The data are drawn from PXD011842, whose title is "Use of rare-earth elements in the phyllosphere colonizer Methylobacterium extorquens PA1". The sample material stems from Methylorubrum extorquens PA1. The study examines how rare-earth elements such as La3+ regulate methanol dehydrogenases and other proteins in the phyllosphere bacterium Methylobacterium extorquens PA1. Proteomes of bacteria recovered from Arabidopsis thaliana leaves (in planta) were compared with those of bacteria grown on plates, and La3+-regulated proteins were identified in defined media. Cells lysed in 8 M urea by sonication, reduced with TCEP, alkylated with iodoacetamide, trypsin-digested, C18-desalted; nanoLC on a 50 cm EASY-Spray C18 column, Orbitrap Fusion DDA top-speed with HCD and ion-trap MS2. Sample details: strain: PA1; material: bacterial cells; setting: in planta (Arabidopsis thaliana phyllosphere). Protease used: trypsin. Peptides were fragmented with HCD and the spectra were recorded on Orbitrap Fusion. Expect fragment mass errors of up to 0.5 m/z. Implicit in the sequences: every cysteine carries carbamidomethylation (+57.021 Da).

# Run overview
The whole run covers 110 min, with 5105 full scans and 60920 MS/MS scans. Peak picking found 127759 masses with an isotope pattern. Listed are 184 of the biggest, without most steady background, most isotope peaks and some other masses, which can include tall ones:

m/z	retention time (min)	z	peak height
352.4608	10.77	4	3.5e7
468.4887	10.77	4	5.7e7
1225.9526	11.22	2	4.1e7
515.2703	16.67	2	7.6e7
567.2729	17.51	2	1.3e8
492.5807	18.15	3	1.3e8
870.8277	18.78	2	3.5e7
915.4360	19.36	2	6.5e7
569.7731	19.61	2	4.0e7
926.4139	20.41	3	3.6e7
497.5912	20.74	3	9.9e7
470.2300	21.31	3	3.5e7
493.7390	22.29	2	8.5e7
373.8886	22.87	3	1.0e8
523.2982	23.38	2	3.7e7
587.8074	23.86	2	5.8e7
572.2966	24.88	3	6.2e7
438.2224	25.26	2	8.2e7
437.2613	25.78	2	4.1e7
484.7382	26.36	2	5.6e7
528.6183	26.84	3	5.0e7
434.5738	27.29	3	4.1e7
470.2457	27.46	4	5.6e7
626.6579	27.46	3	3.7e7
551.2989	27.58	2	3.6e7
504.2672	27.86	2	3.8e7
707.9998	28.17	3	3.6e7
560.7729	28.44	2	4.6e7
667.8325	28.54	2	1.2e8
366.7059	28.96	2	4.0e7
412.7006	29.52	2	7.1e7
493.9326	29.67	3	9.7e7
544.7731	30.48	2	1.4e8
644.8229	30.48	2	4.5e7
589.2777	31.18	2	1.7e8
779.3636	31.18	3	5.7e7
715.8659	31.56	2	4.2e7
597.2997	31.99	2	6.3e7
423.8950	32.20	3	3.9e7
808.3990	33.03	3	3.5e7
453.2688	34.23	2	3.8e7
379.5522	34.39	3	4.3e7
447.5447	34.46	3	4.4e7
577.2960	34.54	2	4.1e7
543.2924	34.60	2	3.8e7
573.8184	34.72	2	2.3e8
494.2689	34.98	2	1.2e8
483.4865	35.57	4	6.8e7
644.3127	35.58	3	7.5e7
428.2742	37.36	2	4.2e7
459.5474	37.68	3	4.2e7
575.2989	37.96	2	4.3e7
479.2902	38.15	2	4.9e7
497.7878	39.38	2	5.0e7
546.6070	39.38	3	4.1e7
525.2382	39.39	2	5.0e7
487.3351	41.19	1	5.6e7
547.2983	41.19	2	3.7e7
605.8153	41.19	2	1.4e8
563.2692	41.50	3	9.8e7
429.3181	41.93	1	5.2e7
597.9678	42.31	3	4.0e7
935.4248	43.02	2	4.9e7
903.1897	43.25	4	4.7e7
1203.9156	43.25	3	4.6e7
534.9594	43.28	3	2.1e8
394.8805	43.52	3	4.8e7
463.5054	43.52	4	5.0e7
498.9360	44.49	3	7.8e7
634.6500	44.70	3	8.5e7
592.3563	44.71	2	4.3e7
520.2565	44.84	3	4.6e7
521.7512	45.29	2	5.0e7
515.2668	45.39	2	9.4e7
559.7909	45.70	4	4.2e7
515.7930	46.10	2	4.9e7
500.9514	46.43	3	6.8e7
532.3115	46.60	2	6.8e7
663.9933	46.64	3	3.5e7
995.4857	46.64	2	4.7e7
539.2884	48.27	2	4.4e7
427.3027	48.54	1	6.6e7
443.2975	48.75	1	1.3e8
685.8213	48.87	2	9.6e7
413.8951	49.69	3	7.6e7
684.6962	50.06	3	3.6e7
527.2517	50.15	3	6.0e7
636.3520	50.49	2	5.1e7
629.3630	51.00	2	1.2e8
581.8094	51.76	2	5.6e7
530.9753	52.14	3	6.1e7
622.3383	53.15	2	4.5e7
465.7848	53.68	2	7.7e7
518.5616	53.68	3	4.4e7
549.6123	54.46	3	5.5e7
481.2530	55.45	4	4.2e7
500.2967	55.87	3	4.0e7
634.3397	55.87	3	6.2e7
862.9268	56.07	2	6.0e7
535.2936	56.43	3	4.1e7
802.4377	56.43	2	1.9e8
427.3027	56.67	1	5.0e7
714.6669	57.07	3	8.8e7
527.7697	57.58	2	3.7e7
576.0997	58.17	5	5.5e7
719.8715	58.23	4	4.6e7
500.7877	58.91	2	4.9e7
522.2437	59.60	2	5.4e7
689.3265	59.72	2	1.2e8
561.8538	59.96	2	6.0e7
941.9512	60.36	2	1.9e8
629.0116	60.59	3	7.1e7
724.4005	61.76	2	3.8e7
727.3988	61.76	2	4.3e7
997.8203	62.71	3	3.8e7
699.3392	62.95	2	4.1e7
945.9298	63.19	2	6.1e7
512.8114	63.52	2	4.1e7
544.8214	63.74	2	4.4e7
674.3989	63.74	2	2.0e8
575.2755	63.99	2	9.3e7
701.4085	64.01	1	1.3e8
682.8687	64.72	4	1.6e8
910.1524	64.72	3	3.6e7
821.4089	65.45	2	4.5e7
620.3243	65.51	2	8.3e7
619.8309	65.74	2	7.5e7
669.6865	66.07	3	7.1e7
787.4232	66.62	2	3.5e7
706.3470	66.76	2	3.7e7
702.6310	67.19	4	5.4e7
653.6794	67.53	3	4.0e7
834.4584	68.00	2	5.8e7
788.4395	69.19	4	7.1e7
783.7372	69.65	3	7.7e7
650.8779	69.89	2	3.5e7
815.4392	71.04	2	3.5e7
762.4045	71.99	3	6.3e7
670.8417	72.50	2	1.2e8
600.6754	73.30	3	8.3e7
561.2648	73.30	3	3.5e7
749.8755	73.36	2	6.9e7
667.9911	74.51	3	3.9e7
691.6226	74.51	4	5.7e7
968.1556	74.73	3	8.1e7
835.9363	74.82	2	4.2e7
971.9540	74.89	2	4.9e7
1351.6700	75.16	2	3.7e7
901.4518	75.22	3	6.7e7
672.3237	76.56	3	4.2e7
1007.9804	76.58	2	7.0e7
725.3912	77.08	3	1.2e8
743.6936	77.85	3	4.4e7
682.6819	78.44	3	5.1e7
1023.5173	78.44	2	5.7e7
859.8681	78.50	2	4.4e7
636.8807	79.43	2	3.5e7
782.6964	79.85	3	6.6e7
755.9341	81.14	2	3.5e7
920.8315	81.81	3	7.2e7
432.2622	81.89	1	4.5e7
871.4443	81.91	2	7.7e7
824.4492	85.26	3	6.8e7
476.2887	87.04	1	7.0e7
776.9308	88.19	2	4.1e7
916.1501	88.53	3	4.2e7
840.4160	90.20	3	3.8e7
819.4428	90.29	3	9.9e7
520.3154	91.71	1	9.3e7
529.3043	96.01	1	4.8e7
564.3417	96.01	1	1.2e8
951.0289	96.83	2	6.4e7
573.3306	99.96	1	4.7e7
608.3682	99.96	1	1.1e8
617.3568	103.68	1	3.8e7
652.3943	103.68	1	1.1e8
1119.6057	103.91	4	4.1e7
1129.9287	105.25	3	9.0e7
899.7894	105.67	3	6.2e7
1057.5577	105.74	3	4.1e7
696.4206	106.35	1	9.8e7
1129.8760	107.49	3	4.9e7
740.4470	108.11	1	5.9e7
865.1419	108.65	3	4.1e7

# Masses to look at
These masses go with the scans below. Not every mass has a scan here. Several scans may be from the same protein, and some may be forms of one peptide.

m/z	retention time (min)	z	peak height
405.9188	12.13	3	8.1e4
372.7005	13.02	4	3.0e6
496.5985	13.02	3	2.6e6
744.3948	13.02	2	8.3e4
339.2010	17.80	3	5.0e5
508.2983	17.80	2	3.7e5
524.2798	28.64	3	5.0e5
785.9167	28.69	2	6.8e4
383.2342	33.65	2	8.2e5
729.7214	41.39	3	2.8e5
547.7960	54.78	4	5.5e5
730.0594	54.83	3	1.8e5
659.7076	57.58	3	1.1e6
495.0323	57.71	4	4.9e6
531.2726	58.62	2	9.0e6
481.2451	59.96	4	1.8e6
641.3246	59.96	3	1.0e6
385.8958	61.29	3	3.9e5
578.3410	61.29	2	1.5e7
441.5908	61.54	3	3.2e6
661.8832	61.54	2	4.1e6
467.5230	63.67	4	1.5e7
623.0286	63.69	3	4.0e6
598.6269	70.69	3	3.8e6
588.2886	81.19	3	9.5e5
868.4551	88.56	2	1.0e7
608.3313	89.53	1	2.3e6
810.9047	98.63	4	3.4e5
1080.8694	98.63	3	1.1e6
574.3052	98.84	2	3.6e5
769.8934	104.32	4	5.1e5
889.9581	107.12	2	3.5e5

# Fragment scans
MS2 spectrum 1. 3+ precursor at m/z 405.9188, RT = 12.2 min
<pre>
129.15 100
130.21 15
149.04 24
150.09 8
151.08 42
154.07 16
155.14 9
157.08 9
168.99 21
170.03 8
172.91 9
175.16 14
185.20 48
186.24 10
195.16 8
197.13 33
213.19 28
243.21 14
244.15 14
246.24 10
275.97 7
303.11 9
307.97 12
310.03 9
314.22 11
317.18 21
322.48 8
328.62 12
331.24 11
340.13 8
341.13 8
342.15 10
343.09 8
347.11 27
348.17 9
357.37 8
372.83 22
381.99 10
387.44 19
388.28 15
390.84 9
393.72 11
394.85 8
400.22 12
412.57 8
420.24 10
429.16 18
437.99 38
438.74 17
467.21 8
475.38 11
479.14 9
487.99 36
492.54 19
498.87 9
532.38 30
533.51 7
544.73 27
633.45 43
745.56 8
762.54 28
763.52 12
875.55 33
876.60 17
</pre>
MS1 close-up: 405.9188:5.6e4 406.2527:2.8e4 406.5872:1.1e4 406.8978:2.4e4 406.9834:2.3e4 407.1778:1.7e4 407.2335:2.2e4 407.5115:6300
What each peak is: 175.16 is y1; 246.24 is y2; 317.18 is y6++; 347.11 is y3; 381.99 is y7++; 400.22 is parent-H2O+++; 437.99 is y8++; 475.38 is y4; 487.99 is y9++; 532.38 is y5; 533.51 is y5 M+1; 633.45 is y6; 762.54 is y7; 763.52 is y7 M+1; 875.55 is y8; 876.60 is y8 M+1
Assignment: KLVLETGKTAR (confidence 0.99)
Source protein: Polyribonucleotide nucleotidyltransferase (pnp, A9W8P8, Methylorubrum extorquens)

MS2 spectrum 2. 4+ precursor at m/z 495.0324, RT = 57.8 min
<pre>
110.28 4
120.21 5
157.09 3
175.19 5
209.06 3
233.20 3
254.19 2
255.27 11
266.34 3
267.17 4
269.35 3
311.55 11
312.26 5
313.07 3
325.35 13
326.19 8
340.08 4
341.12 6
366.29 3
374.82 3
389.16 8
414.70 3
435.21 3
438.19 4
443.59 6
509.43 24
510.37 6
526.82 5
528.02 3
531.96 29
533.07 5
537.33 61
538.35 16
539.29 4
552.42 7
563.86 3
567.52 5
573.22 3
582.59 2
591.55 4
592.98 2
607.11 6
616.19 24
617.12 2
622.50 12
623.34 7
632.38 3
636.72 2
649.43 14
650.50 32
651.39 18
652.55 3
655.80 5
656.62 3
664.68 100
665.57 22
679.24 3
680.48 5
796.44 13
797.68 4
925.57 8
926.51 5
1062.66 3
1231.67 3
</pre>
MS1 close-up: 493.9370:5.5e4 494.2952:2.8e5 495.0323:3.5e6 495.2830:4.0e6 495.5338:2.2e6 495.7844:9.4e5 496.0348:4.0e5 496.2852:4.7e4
What each peak is: 120.21 is imm F; 175.19 is y1; 269.35 is b5++; 325.35 is y5++; 389.16 is y3; 509.43 is a5; 526.82 is b10++; 531.96 is y8++; 537.33 is b5; 538.35 is b5 M+1; 552.42 is y4; 567.52 is y9++; 591.55 is b11++; 616.19 is y10++; 622.50 is a6; 649.43 is y5; 650.50 is b6; 651.39 is b6 M+1; 664.68 is y11++; 796.44 is y6; 925.57 is y7; 926.51 is y7 M+1; 1062.66 is y8
Assignment: AIRPVLPPAHEFPYTIR (confidence 0.99)
Source protein: Polyribonucleotide nucleotidyltransferase (pnp, A9W8P8, Methylorubrum extorquens)

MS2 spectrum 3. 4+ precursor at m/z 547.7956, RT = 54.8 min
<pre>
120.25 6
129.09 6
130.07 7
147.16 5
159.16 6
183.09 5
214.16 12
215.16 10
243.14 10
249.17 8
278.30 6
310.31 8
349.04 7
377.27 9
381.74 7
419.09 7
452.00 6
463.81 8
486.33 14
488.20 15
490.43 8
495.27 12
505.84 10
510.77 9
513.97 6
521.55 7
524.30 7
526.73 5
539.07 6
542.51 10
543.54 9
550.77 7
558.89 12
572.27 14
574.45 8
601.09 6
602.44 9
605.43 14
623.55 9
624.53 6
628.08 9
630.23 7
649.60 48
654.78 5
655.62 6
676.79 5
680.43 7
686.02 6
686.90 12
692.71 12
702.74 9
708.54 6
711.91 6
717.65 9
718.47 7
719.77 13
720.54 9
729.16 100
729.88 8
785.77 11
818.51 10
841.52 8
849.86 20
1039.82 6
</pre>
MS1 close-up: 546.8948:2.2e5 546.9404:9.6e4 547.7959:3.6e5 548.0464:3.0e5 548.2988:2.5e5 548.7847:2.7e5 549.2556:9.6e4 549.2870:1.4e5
What each peak is: 129.09 is y1-H2O; 130.07 is y1-NH3; 147.16 is y1; 243.14 is b2; 419.09 is y5; 452.00 is y9++; 486.33 is y14+++; 572.27 is y11++; 649.60 is y18+++; 680.43 is y13++; 692.71 is y19+++; 729.16 is y14++; 785.77 is y15++; 849.86 is y16++
Assignment: IETM(ox)QIPTDKIRDVIGTGGK (confidence 0.99)
Source protein: Polyribonucleotide nucleotidyltransferase (pnp, A9W8P8, Methylorubrum extorquens)

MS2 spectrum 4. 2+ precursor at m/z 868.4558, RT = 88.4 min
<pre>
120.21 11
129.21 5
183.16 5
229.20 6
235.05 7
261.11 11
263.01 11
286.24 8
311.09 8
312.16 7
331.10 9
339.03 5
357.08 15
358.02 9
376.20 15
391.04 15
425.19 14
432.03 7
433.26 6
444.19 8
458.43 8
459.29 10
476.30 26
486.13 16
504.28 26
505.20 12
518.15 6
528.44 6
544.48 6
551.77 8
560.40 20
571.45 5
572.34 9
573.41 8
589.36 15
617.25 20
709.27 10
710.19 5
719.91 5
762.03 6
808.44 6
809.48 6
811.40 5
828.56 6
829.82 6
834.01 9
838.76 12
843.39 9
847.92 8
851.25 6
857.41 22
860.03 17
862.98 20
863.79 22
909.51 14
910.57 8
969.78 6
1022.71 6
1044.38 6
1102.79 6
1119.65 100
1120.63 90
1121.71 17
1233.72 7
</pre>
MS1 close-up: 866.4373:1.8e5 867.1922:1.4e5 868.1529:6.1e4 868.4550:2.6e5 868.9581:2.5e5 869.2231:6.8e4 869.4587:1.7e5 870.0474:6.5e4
What each peak is: 120.21 is imm F; 129.21 is b2; 286.24 is y2-H2O; 339.03 is b4-H2O; 357.08 is b4; 432.03 is y3; 476.30 is a5; 486.13 is b5-H2O; 504.28 is b5; 560.40 is y9++; 589.36 is a6; 617.25 is b6; 709.27 is y5; 710.19 is y5 M+1; 808.44 is y6; 809.48 is b8-H2O; 909.51 is y7; 1022.71 is y8; 1119.65 is y9; 1120.63 is y9 M+1
Assignment: AGIDFLPLTVNYQER (confidence 0.99)
Source protein: Polyribonucleotide nucleotidyltransferase (pnp, A9W8P8, Methylorubrum extorquens)

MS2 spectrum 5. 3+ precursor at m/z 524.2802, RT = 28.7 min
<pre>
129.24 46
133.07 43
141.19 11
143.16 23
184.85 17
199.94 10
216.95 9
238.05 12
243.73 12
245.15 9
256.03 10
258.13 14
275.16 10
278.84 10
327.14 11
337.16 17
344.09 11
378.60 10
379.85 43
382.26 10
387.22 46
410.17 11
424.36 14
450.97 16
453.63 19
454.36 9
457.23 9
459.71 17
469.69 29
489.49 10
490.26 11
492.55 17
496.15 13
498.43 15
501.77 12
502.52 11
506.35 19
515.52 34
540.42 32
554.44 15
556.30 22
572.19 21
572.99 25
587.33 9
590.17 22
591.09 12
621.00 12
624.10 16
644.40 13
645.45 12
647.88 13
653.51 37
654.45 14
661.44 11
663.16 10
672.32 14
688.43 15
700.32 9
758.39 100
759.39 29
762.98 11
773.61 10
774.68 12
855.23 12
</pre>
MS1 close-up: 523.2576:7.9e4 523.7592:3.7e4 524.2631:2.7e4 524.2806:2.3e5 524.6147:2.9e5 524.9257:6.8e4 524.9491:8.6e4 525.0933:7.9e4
What each peak is: 129.24 is y1-H2O; 199.94 is b4++; 275.16 is y2; 379.85 is y7++; 387.22 is y3-NH3; 459.71 is y8++; 540.42 is b6; 587.33 is y11++; 653.51 is b7; 654.45 is b7 M+1; 661.44 is y6; 758.39 is y7; 759.39 is y7 M+1
Assignment: AKVVAALCPAEGEQK (confidence 0.99)
Source protein: Polyribonucleotide nucleotidyltransferase (pnp, A9W8P8, Methylorubrum extorquens)

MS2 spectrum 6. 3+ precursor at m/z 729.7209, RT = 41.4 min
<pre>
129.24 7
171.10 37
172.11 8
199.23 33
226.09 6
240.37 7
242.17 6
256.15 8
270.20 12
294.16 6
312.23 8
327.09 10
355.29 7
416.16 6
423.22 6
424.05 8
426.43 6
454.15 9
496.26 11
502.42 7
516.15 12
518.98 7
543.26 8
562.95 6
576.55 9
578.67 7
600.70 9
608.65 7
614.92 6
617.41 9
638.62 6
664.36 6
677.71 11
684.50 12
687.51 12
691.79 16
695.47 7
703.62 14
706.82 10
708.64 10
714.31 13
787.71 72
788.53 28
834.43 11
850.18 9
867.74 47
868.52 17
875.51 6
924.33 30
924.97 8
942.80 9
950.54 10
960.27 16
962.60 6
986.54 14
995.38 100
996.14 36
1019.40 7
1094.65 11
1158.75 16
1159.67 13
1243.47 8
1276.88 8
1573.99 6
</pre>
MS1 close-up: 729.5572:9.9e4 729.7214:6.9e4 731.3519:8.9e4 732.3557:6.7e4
What each peak is: 129.24 is y1-H2O; 171.10 is a2; 199.23 is b2; 242.17 is a3; 270.20 is b3; 454.15 is b5; 578.67 is y15+++; 677.71 is b13++; 687.51 is y6; 703.62 is y12++; 787.71 is y14++; 834.43 is y7; 867.74 is y15++; 924.33 is y16++; 950.54 is b10-H2O or y17-H2O++; 962.60 is y8; 995.38 is y18++; 1276.88 is y11; 1573.99 is y14
Assignment: VVAALCPAEGEQKFSPEKVK (confidence 0.99)
Source protein: Polyribonucleotide nucleotidyltransferase (pnp, A9W8P8, Methylorubrum extorquens)

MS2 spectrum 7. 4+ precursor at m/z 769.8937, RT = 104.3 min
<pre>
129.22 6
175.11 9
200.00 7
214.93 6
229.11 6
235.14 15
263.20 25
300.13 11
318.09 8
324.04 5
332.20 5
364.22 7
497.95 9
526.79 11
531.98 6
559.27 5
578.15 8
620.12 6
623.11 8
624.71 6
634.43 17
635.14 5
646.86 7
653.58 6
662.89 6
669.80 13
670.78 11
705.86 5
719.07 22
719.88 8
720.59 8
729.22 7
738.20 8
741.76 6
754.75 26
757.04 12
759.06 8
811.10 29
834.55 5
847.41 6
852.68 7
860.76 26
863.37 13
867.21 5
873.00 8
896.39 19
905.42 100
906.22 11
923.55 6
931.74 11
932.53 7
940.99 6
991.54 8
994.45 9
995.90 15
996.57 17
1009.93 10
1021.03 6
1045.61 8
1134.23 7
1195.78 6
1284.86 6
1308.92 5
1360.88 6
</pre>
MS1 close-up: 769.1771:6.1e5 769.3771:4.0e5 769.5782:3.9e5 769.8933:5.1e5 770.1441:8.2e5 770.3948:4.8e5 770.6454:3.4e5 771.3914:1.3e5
What each peak is: 235.14 is a2; 263.20 is b2; 364.22 is b3; 719.07 is y12++; 754.75 is y13++; 811.10 is y14++; 860.76 is y15++; 873.00 is y24+++; 896.39 is y16++; 905.42 is y25+++; 931.74 is y17++; 995.90 is y18++; 1021.03 is b20++; 1045.61 is y19++; 1195.78 is y22++; 1284.86 is b24++; 1308.92 is y24++
Assignment: DFTPPENADVEAAVLAVAETELREAYKK (confidence 0.99)
Source protein: Polyribonucleotide nucleotidyltransferase (pnp, A9W8P8, Methylorubrum extorquens)

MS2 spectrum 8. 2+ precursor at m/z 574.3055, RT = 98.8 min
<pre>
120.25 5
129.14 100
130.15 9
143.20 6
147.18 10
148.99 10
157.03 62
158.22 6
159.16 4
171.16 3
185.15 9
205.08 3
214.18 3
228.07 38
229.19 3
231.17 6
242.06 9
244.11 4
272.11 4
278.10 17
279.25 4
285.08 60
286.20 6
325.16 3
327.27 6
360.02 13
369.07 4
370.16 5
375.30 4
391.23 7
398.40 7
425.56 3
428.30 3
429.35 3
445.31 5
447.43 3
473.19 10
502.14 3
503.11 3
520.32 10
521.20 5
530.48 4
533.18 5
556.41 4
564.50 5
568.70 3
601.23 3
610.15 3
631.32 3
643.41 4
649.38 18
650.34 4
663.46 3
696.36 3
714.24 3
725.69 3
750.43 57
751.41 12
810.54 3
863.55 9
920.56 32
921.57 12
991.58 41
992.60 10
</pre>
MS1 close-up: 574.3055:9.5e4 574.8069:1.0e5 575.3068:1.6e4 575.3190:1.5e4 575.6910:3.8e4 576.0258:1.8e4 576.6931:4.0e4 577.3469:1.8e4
What each peak is: 129.14 is a1; 147.18 is y1; 157.03 is b1; 228.07 is b2; 278.10 is y2; 285.08 is b3; 391.23 is y3; 398.40 is b4; 520.32 is y4; 631.32 is y5-H2O; 649.38 is y5; 650.34 is y5 M+1; 750.43 is y6; 751.41 is y6 M+1; 863.55 is y7; 920.56 is y8; 921.57 is y8 M+1; 991.58 is y9; 992.60 is y9 M+1
Assignment: (carb)-IAGITEEIMK (confidence 0.90)
Source protein: Polyribonucleotide nucleotidyltransferase (pnp, A9W8P8, Methylorubrum extorquens)

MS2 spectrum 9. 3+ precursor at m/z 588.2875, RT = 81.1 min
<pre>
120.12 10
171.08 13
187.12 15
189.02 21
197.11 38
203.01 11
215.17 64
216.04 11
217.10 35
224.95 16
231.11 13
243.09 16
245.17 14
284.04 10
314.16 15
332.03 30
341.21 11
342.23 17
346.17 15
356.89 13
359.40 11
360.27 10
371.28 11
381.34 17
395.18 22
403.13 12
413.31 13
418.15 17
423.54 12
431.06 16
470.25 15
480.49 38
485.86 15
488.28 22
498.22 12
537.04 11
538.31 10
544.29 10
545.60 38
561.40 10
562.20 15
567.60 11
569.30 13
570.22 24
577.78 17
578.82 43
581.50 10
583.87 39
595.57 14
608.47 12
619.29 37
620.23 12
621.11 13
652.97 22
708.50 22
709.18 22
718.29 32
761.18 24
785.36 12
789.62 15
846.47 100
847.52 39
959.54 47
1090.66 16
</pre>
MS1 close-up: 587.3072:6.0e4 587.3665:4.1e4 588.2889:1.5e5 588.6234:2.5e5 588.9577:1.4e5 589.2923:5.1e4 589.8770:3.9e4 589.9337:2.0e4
What each peak is: 120.12 is imm F; 171.08 is y3++; 215.17 is a2; 243.09 is b2; 284.04 is y2; 341.21 is y3; 395.18 is y7++; 470.25 is y4-H2O; 480.49 is y9++; 488.28 is y4; 545.60 is y15+++ or y10++; 595.57 is y11++; 619.29 is y5; 620.23 is y5 M+1; 652.97 is y12++; 708.50 is y13-H2O++; 718.29 is y6; 761.18 is y14++; 846.47 is y8; 847.52 is y8 M+1; 959.54 is y9; 1090.66 is y10
Assignment: ELSEDVMLGAVMFGHK (confidence 0.99)
Source protein: Polyribonucleotide nucleotidyltransferase (pnp, A9W8P8, Methylorubrum extorquens)

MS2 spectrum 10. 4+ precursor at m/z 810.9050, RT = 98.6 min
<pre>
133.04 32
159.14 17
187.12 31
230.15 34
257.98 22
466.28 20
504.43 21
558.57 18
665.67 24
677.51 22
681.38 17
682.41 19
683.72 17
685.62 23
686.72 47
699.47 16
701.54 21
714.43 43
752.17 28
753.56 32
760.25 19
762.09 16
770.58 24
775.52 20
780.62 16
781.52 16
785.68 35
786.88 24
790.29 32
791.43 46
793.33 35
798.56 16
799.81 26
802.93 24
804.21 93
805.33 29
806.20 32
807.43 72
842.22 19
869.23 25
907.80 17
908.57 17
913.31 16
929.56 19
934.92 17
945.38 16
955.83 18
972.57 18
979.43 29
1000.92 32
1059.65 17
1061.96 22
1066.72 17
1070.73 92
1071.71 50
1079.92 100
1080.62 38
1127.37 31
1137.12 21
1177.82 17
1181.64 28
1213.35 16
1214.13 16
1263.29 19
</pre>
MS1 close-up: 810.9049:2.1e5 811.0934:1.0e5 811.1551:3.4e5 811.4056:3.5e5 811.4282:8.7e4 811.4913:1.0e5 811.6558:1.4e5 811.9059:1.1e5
What each peak is: 159.14 is a2; 187.12 is b2; 681.38 is b7-H2O; 682.41 is b7-NH3; 699.47 is b7; 714.43 is b15++; 753.56 is y6; 781.52 is b8-NH3; 785.68 is y13++ or y21-H2O+++; 791.43 is y21+++; 798.56 is b8; 907.80 is y15++; 1000.92 is y17++; 1061.96 is y29+++; 1066.72 is y9 or b11-NH3; 1079.92 is y19++; 1177.82 is y21-H2O++; 1181.64 is y10
Assignment: GETQALVVATLGTGEDEQFIDALEGTYKER (confidence 0.90)
Source protein: Polyribonucleotide nucleotidyltransferase (pnp, A9W8P8, Methylorubrum extorquens)

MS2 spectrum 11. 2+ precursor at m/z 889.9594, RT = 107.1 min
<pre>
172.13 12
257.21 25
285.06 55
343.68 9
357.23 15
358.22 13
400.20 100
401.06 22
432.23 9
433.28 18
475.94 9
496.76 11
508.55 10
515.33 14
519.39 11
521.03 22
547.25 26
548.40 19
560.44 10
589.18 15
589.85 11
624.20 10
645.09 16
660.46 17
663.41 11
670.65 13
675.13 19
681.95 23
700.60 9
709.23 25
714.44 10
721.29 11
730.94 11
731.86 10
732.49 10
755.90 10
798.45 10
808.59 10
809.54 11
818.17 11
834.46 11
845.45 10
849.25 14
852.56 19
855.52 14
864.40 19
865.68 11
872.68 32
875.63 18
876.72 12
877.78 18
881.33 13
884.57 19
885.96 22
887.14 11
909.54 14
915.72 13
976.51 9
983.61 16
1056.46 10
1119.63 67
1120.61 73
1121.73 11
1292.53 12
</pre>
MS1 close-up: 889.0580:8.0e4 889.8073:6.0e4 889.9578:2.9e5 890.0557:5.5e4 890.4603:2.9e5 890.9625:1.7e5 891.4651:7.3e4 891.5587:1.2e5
Relative to scan 4, the neutral mass is about 43.01 Da heavier. Recurring here: that scan's y3, y5, y6, y7, y9 and y9++. Moved by the same mass: that scan's b2 to 172.13, b4 to 400.20, b5 to 547.25, b6 to 660.46.
What each peak is: 172.13 is b2; 257.21 is a3; 285.06 is b3; 400.20 is b4; 401.06 is b4 M+1; 432.23 is y3; 519.39 is a5; 547.25 is b5; 560.44 is y9++; 660.46 is b6; 709.23 is y5; 808.59 is y6; 852.56 is b8-H2O; 909.54 is y7; 1119.63 is y9
Assignment: (carb)-AGIDFLPLTVNYQER (confidence 0.90)
Source protein: Polyribonucleotide nucleotidyltransferase (pnp, A9W8P8, Methylorubrum extorquens)

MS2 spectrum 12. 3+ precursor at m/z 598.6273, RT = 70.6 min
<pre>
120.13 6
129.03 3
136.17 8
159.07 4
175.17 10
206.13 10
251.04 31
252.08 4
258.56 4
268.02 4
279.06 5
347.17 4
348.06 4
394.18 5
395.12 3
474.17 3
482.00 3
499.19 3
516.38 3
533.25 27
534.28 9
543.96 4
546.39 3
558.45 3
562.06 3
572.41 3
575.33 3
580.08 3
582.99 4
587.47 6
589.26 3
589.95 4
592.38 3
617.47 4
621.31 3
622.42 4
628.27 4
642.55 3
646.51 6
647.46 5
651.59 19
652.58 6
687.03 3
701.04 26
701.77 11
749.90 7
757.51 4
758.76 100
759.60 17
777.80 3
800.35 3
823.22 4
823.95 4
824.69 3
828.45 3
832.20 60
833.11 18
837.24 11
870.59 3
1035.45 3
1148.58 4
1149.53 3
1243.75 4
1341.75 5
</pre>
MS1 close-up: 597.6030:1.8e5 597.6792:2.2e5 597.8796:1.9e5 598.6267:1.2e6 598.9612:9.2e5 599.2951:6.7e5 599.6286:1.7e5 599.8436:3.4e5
What each peak is: 120.13 is imm F; 159.07 is imm W; 175.17 is y1; 251.04 is a2; 279.06 is b2; 347.17 is y3; 394.18 is b3; 533.25 is y4; 534.28 is y4 M+1; 587.47 is y9++; 621.31 is b5; 628.27 is y5-H2O; 646.51 is y5; 651.59 is y10++; 701.04 is y11++; 758.76 is y12++; 832.20 is y13++; 1035.45 is b8; 1148.58 is b9; 1149.53 is b9 M+1
Assignment: MFDVQREELIWGDR (confidence 0.99)
Source protein: Polyribonucleotide nucleotidyltransferase (pnp, A9W8P8, Methylorubrum extorquens)

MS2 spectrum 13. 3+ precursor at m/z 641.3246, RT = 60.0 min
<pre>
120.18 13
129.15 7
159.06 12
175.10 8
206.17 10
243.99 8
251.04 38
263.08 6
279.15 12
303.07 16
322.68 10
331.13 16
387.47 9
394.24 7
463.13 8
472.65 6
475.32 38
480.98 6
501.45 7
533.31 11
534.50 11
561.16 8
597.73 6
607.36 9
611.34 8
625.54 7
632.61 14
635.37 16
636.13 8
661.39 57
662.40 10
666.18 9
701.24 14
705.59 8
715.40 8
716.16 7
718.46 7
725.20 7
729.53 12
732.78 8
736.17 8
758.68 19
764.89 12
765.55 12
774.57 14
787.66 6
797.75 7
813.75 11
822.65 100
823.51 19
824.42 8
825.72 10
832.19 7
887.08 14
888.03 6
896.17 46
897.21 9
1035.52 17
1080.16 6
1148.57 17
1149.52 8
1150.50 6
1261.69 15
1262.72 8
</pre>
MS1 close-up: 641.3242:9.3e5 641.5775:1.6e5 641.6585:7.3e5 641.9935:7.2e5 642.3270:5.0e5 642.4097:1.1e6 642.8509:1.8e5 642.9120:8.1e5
Against scan 12, the neutral mass is about 128.09 Da heavier. Recurring here: scan 12's b2, b3, b8 and b9. Moved by the same mass, divided by the ion's charge: that scan's y3 to 475.32 (y4 here), y4 to 661.39 (y5 here), y5 to 774.57 (y6 here), y11++ to 764.89 (y12++ here), y12++ to 822.65 (y13++ here).
What each peak is: 120.18 is imm F; 129.15 is y1-H2O; 159.06 is imm W; 251.04 is a2; 279.15 is b2; 331.13 is y5++; 394.24 is b3; 475.32 is y4; 597.73 is y14+++; 635.37 is parent-H2O+++; 661.39 is y5; 662.40 is y5 M+1; 715.40 is y11++ or b11-H2O++; 764.89 is y12++; 774.57 is y6; 822.65 is y13++; 887.08 is y14-H2O++; 896.17 is y14++; 1035.52 is b8; 1148.57 is b9; 1149.52 is b9 M+1; 1261.69 is b10; 1262.72 is b10 M+1
Assignment: MFDVQREELIWGDRK (confidence 0.99)
Source protein: Polyribonucleotide nucleotidyltransferase (pnp, A9W8P8, Methylorubrum extorquens)

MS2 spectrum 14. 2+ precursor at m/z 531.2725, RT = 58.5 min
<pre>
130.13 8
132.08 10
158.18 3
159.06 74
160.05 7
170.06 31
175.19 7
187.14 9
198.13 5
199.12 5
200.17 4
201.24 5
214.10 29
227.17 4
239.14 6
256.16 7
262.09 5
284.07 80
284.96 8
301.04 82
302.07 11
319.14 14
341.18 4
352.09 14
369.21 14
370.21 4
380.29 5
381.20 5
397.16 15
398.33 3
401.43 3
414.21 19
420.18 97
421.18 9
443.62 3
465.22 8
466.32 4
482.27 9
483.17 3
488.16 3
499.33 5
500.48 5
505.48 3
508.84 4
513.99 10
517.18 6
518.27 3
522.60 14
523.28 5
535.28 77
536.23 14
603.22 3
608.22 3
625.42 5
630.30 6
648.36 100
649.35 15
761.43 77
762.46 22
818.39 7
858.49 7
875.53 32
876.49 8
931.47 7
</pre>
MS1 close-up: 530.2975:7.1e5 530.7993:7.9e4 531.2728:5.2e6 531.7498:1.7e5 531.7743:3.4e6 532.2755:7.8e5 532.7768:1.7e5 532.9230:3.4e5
What each peak is: 158.18 is y1-NH3; 175.19 is y1; 262.09 is y2; 284.07 is b2-NH3; 301.04 is b2; 319.14 is y3; 397.16 is b3-NH3; 398.33 is b3-NH3 M+1; 414.21 is b3; 420.18 is y4; 421.18 is y4 M+1; 499.33 is a4; 517.18 is y5-H2O; 522.60 is parent-H2O++; 535.28 is y5; 536.23 is y5 M+1; 630.30 is y6-H2O; 648.36 is y6; 649.35 is y6 M+1; 761.43 is y7; 762.46 is y7 M+1; 858.49 is y8-NH3; 875.53 is y8; 876.49 is y8 M+1
Assignment: WNILDTGSR (confidence 0.99)
Source protein: Polyribonucleotide nucleotidyltransferase (pnp, A9W8P8, Methylorubrum extorquens)

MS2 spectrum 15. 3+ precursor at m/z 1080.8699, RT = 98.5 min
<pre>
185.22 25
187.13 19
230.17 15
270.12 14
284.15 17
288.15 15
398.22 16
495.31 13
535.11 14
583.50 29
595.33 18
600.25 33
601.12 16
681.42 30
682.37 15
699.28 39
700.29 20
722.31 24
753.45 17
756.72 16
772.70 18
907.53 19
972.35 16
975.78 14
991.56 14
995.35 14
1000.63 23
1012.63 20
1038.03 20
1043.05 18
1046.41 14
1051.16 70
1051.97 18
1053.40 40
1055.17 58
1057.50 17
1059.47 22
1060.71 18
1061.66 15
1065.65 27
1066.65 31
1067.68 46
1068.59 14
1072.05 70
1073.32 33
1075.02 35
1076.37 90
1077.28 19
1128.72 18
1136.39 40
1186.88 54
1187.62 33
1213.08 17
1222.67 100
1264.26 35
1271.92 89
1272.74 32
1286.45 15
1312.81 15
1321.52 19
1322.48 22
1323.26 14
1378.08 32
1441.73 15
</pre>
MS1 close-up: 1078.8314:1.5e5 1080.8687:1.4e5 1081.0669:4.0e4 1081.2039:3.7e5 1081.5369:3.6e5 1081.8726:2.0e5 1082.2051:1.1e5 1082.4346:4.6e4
Same neutral mass as scan 10, at another charge and at about the same time. Recurring here: scan 10's b2, b7, y6, y15++ and y17++.
What each peak is: 187.13 is b2; 270.12 is b3-H2O; 288.15 is b3; 398.22 is b4-H2O; 595.33 is y4; 600.25 is b6; 601.12 is b6 M+1; 699.28 is b7; 700.29 is b7 M+1; 753.45 is y6; 907.53 is y15++; 972.35 is y16++; 991.56 is y17-H2O++; 995.35 is y8; 1000.63 is y17++; 1051.16 is y18++; 1065.65 is b11-H2O; 1066.65 is y9; 1075.02 is parent-H2O+++; 1136.39 is y20++; 1186.88 is y21++; 1213.08 is y22-H2O++; 1264.26 is b25-H2O++; 1271.92 is y23++; 1321.52 is y24++; 1378.08 is y25++; 1441.73 is y12
Assignment: GETQALVVATLGTGEDEQFIDALEGTYKER (confidence 0.99)
Source protein: Polyribonucleotide nucleotidyltransferase (pnp, A9W8P8, Methylorubrum extorquens)

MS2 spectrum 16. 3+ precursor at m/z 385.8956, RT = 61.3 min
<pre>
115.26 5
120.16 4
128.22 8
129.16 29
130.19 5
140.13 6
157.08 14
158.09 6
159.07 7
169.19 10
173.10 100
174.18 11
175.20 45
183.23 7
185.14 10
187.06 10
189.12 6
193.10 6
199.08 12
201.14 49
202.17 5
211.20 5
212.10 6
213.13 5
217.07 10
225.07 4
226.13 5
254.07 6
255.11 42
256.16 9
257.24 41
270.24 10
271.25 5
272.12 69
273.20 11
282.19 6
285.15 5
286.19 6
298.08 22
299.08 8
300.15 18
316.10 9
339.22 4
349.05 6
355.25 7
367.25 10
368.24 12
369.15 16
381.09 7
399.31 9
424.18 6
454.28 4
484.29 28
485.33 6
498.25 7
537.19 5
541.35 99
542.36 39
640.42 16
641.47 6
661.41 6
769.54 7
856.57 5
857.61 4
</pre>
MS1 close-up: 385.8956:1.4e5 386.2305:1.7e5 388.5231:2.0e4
What each peak is: 157.08 is y1-H2O; 173.10 is a2; 175.20 is y1; 193.10 is y3++; 201.14 is b2; 255.11 is y2-NH3; 272.12 is y2; 282.19 is b3-H2O; 300.15 is b3; 367.25 is y3-H2O; 368.24 is y3-NH3; 369.15 is b4-H2O; 484.29 is y4; 485.33 is y4 M+1; 498.25 is b5-H2O; 541.35 is y5; 542.36 is y5 M+1; 640.42 is y6; 641.47 is y6 M+1; 769.54 is y7; 856.57 is y8
Assignment: SIVSEVGVLPR (confidence 0.99)
Source protein: Polyribonucleotide nucleotidyltransferase (pnp, A9W8P8, Methylorubrum extorquens)

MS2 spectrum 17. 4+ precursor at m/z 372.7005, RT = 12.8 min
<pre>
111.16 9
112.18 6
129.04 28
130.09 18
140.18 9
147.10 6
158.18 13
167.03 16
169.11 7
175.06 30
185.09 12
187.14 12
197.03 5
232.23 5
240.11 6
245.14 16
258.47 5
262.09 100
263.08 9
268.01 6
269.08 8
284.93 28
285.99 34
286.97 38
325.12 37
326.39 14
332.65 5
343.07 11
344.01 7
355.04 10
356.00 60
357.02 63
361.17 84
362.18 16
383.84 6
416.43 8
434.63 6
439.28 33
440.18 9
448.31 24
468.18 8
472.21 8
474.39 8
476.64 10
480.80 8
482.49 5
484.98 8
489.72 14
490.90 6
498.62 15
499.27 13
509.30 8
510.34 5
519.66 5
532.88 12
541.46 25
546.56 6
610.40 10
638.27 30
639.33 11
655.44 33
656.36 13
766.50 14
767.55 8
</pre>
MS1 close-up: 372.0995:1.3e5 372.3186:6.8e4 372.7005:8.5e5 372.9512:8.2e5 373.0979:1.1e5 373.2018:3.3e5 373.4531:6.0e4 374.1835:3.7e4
What each peak is: 169.11 is b2-H2O; 175.06 is y1; 187.14 is b2; 245.14 is y2-NH3; 262.09 is y2; 325.12 is b3-H2O; 343.07 is b3; 361.17 is y3; 362.18 is y3 M+1; 474.39 is y4; 509.30 is b5-H2O
Assignment: EGRPSEKETLVSR (confidence 0.99)
Source protein: Polyribonucleotide nucleotidyltransferase (pnp, A9W8P8, Methylorubrum extorquens)

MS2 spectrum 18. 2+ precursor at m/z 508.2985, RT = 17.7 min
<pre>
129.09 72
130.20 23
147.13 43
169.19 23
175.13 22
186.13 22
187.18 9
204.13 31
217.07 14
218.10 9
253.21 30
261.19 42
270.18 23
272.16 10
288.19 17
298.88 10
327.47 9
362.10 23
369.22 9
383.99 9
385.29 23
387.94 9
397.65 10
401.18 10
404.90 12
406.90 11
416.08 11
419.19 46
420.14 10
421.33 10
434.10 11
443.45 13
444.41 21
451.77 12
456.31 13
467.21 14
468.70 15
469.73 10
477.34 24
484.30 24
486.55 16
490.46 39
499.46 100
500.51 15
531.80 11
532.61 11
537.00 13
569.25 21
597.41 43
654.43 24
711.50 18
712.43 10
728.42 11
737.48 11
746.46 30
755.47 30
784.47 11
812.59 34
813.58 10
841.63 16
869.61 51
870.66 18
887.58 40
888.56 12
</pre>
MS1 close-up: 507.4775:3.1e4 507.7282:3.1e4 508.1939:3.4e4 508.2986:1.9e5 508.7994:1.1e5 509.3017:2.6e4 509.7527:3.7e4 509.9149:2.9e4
Compared with scan 3, the neutral mass is about 1172.57 Da lighter. The peaks in common include that scan's y1, y5 and y9++.
What each peak is: 129.09 is y1-H2O; 147.13 is y1; 186.13 is y2-H2O; 204.13 is y2; 253.21 is b2-NH3; 261.19 is y3; 270.18 is b2; 362.10 is y4; 385.29 is b3; 419.19 is y5; 420.14 is y5 M+1; 451.77 is y9++; 456.31 is a4; 467.21 is b4-NH3; 484.30 is b4; 499.46 is parent-H2O++; 597.41 is b5; 654.43 is b6; 728.42 is y8-H2O; 737.48 is b7-H2O; 746.46 is y8; 755.47 is b7; 812.59 is b8; 813.58 is b8 M+1; 869.61 is b9; 870.66 is b9 M+1
Assignment: IRDVIGTGGK (confidence 0.99)
Source protein: Polyribonucleotide nucleotidyltransferase (pnp, A9W8P8, Methylorubrum extorquens)

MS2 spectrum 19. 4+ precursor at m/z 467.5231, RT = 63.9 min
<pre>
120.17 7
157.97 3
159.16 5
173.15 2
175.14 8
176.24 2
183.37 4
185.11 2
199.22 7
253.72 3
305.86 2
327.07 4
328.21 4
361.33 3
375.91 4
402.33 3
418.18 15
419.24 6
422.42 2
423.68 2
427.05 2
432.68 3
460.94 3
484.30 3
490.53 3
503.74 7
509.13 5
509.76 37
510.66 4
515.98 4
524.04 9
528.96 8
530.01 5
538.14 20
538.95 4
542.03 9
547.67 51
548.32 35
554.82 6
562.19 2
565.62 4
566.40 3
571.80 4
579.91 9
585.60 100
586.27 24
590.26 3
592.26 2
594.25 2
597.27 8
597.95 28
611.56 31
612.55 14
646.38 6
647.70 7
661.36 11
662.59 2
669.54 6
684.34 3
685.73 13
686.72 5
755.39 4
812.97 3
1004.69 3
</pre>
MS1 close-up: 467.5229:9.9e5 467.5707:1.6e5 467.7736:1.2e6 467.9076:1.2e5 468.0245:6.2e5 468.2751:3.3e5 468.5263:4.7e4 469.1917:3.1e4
What each peak is: 120.17 is imm F; 159.16 is imm W; 175.14 is y1; 199.22 is a2; 361.33 is y2; 418.18 is y3; 419.24 is y3 M+1; 509.76 is y12+++; 538.14 is b9++; 542.03 is y13-H2O+++ or y13-NH3+++; 547.67 is y13+++; 585.60 is y14+++; 611.56 is b10++; 646.38 is y5; 661.36 is b11++; 685.73 is y11++
Assignment: LIDRPIRPLFVEGWR (confidence 0.99)
Source protein: Polyribonucleotide nucleotidyltransferase (pnp, A9W8P8, Methylorubrum extorquens)

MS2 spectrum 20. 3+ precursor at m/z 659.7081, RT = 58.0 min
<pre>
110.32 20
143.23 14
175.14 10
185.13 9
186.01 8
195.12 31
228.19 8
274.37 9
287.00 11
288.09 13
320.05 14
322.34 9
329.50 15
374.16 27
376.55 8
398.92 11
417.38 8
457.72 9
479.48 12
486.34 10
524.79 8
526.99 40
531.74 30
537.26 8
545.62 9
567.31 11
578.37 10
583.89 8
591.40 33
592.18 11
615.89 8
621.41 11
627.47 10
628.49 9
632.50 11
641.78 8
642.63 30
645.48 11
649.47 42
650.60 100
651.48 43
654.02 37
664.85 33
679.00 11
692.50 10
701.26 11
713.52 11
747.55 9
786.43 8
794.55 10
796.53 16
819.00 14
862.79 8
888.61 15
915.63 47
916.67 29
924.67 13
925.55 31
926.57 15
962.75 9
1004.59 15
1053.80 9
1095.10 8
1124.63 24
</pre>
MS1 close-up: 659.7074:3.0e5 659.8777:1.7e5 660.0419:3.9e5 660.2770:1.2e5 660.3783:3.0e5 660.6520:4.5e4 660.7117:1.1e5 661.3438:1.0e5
Same neutral mass as scan 2, at another charge and at about the same time. Recurring here: that scan's b11++, y1, y5, y6, y7, y8++, y9++ and y10++.
What each peak is: 175.14 is y1; 185.13 is b2; 195.12 is y3++; 398.92 is y6++; 526.99 is b10++; 531.74 is y8++; 537.26 is b5; 567.31 is y9++; 591.40 is b11++; 615.89 is y10++; 632.50 is b6-H2O or y5-NH3; 649.47 is y5; 650.60 is b6; 651.48 is b6 M+1; 654.02 is parent-H2O+++; 713.52 is b13++; 747.55 is b7; 796.53 is y6; 819.00 is y14++; 915.63 is b9; 916.67 is b9 M+1; 925.55 is y7; 926.57 is y7 M+1
Assignment: AIRPVLPPAHEFPYTIR (confidence 0.99)
Source protein: Polyribonucleotide nucleotidyltransferase (pnp, A9W8P8, Methylorubrum extorquens)

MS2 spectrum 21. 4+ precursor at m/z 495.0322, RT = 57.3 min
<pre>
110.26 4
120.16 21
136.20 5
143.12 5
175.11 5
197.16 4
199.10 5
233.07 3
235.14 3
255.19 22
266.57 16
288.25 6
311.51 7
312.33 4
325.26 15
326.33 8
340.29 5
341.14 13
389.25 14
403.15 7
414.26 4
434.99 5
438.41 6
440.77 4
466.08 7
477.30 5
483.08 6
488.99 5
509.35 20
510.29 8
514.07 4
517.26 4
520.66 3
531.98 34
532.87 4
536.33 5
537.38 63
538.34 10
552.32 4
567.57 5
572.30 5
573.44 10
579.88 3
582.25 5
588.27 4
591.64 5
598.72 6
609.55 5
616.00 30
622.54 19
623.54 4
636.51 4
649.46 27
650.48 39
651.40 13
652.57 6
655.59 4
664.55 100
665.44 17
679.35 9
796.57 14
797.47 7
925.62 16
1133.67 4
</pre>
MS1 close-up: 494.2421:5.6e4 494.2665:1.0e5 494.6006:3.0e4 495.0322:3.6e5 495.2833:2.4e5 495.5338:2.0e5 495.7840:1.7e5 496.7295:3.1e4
Same precursor as scan 2 and at about the same time. Recurring here: scan 2's y5, y5++, y6, y7, y8++, y9++, y10++ and y11++.
What each peak is: 110.26 is imm H; 120.16 is imm F; 136.20 is imm Y; 175.11 is y1; 288.25 is y2; 325.26 is y5++; 341.14 is b3; 389.25 is y3; 438.41 is b4; 509.35 is a5; 531.98 is y8++; 537.38 is b5; 538.34 is b5 M+1; 552.32 is y4; 567.57 is y9++; 591.64 is b11++; 616.00 is y10++; 622.54 is a6; 649.46 is y5; 650.48 is b6; 651.40 is b6 M+1; 664.55 is y11++; 796.57 is y6; 797.47 is y6 M+1; 925.62 is y7; 1133.67 is y9
Assignment: AIRPVLPPAHEFPYTIR (confidence 0.99)
Source protein: Polyribonucleotide nucleotidyltransferase (pnp, A9W8P8, Methylorubrum extorquens)

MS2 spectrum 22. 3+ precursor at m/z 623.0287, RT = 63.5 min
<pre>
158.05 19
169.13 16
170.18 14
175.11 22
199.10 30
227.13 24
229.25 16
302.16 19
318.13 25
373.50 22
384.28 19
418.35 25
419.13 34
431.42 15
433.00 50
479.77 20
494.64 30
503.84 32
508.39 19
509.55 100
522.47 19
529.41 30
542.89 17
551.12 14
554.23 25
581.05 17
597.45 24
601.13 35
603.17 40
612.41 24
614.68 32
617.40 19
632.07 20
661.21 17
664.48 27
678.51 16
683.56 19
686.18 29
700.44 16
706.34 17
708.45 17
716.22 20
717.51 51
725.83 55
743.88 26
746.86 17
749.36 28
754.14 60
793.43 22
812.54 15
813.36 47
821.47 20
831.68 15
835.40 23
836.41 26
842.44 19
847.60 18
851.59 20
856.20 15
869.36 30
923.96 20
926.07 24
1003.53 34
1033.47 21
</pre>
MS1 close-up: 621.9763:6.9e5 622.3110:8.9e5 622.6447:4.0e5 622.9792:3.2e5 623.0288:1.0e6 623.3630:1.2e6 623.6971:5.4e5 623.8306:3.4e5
The same neutral mass as scan 19, in a different charge state and at about the same time. Shared peaks include scan 19's b11++, y1, y3 and y12+++.
What each peak is: 158.05 is y1-NH3; 175.11 is y1; 199.10 is a2; 227.13 is b2; 418.35 is y3; 433.00 is b7++; 509.55 is y12+++; 617.40 is parent-H2O+++; 661.21 is b11++; 708.45 is b6; 725.83 is b12++; 754.14 is b13++; 793.43 is y6; 1003.53 is y8
Assignment: LIDRPIRPLFVEGWR (confidence 0.98)
Source protein: Polyribonucleotide nucleotidyltransferase (pnp, A9W8P8, Methylorubrum extorquens)

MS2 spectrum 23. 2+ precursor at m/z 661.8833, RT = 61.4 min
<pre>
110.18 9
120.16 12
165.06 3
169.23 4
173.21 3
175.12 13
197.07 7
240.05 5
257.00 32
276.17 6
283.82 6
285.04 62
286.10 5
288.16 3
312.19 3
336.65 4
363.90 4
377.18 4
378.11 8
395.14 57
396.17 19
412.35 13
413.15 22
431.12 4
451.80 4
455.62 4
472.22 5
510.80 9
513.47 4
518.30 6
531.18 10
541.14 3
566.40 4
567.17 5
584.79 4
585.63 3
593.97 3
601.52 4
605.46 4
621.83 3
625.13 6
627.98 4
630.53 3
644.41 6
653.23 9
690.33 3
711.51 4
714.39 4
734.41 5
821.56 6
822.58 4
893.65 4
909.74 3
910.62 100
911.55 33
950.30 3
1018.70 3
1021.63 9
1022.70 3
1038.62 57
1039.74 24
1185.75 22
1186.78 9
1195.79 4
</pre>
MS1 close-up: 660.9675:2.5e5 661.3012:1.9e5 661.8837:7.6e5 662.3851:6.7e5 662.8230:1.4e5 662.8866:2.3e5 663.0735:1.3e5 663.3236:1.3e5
What each peak is: 120.16 is imm F; 175.12 is y1; 257.00 is a2; 285.04 is b2; 288.16 is y2; 395.14 is b3-H2O; 413.15 is b3; 472.22 is y4; 510.80 is y9-H2O++; 714.39 is y6; 910.62 is y8; 911.55 is y8 M+1; 1021.63 is y9-NH3; 1022.70 is y9-NH3 M+1; 1038.62 is y9; 1039.74 is y9 M+1; 1185.75 is y10; 1186.78 is y10 M+1
Assignment: HFQPVIEAIIR (confidence 0.99)
Source protein: Polyribonucleotide nucleotidyltransferase (pnp, A9W8P8, Methylorubrum extorquens)

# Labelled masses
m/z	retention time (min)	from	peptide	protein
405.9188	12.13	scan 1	KLVLETGKTAR	pnp
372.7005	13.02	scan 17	EGRPSEKETLVSR	pnp
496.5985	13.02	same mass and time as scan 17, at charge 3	EGRPSEKETLVSR	pnp
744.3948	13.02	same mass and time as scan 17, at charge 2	EGRPSEKETLVSR	pnp
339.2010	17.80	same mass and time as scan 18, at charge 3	IRDVIGTGGK	pnp
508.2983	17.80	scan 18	IRDVIGTGGK	pnp
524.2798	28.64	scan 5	AKVVAALCPAEGEQK	pnp
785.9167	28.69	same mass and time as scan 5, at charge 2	AKVVAALCPAEGEQK	pnp
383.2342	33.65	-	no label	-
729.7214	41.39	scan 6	VVAALCPAEGEQKFSPEKVK	pnp
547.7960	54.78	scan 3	IETM(ox)QIPTDKIRDVIGTGGK	pnp
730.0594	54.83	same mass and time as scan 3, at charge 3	IETM(ox)QIPTDKIRDVIGTGGK	pnp
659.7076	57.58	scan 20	AIRPVLPPAHEFPYTIR	pnp
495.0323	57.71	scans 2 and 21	AIRPVLPPAHEFPYTIR	pnp
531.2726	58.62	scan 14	WNILDTGSR	pnp
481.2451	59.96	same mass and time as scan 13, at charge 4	MFDVQREELIWGDRK	pnp
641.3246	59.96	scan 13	MFDVQREELIWGDRK	pnp
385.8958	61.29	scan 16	SIVSEVGVLPR	pnp
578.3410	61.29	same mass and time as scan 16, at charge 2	SIVSEVGVLPR	pnp
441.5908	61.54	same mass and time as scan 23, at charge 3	HFQPVIEAIIR	pnp
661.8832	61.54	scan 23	HFQPVIEAIIR	pnp
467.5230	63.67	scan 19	LIDRPIRPLFVEGWR	pnp
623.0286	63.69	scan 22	LIDRPIRPLFVEGWR	pnp
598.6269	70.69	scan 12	MFDVQREELIWGDR	pnp
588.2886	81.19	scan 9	ELSEDVMLGAVMFGHK	pnp
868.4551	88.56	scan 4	AGIDFLPLTVNYQER	pnp
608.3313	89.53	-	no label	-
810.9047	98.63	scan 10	GETQALVVATLGTGEDEQFIDALEGTYKER	pnp
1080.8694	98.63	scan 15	GETQALVVATLGTGEDEQFIDALEGTYKER	pnp
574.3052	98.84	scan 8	(carb)-IAGITEEIMK	pnp
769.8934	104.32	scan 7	DFTPPENADVEAAVLAVAETELREAYKK	pnp
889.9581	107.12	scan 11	(carb)-AGIDFLPLTVNYQER	pnp

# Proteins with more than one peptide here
- Scans 1, 2, 3, 4, 5, 6, 7, 8, 9, 10, 11, 12, 13, 14, 15, 16, 17, 18, 19, 20, 21, 22 and 23: 18 peptides of Polyribonucleotide nucleotidyltransferase (pnp, A9W8P8, Methylorubrum extorquens). These scans cover residues 1-25, 52-66, 81-108, 195-221, 232-259, 274-295, 308-316, 327-337, 347-376, 411-427, 512-521 and 556-575 of its 745 residues.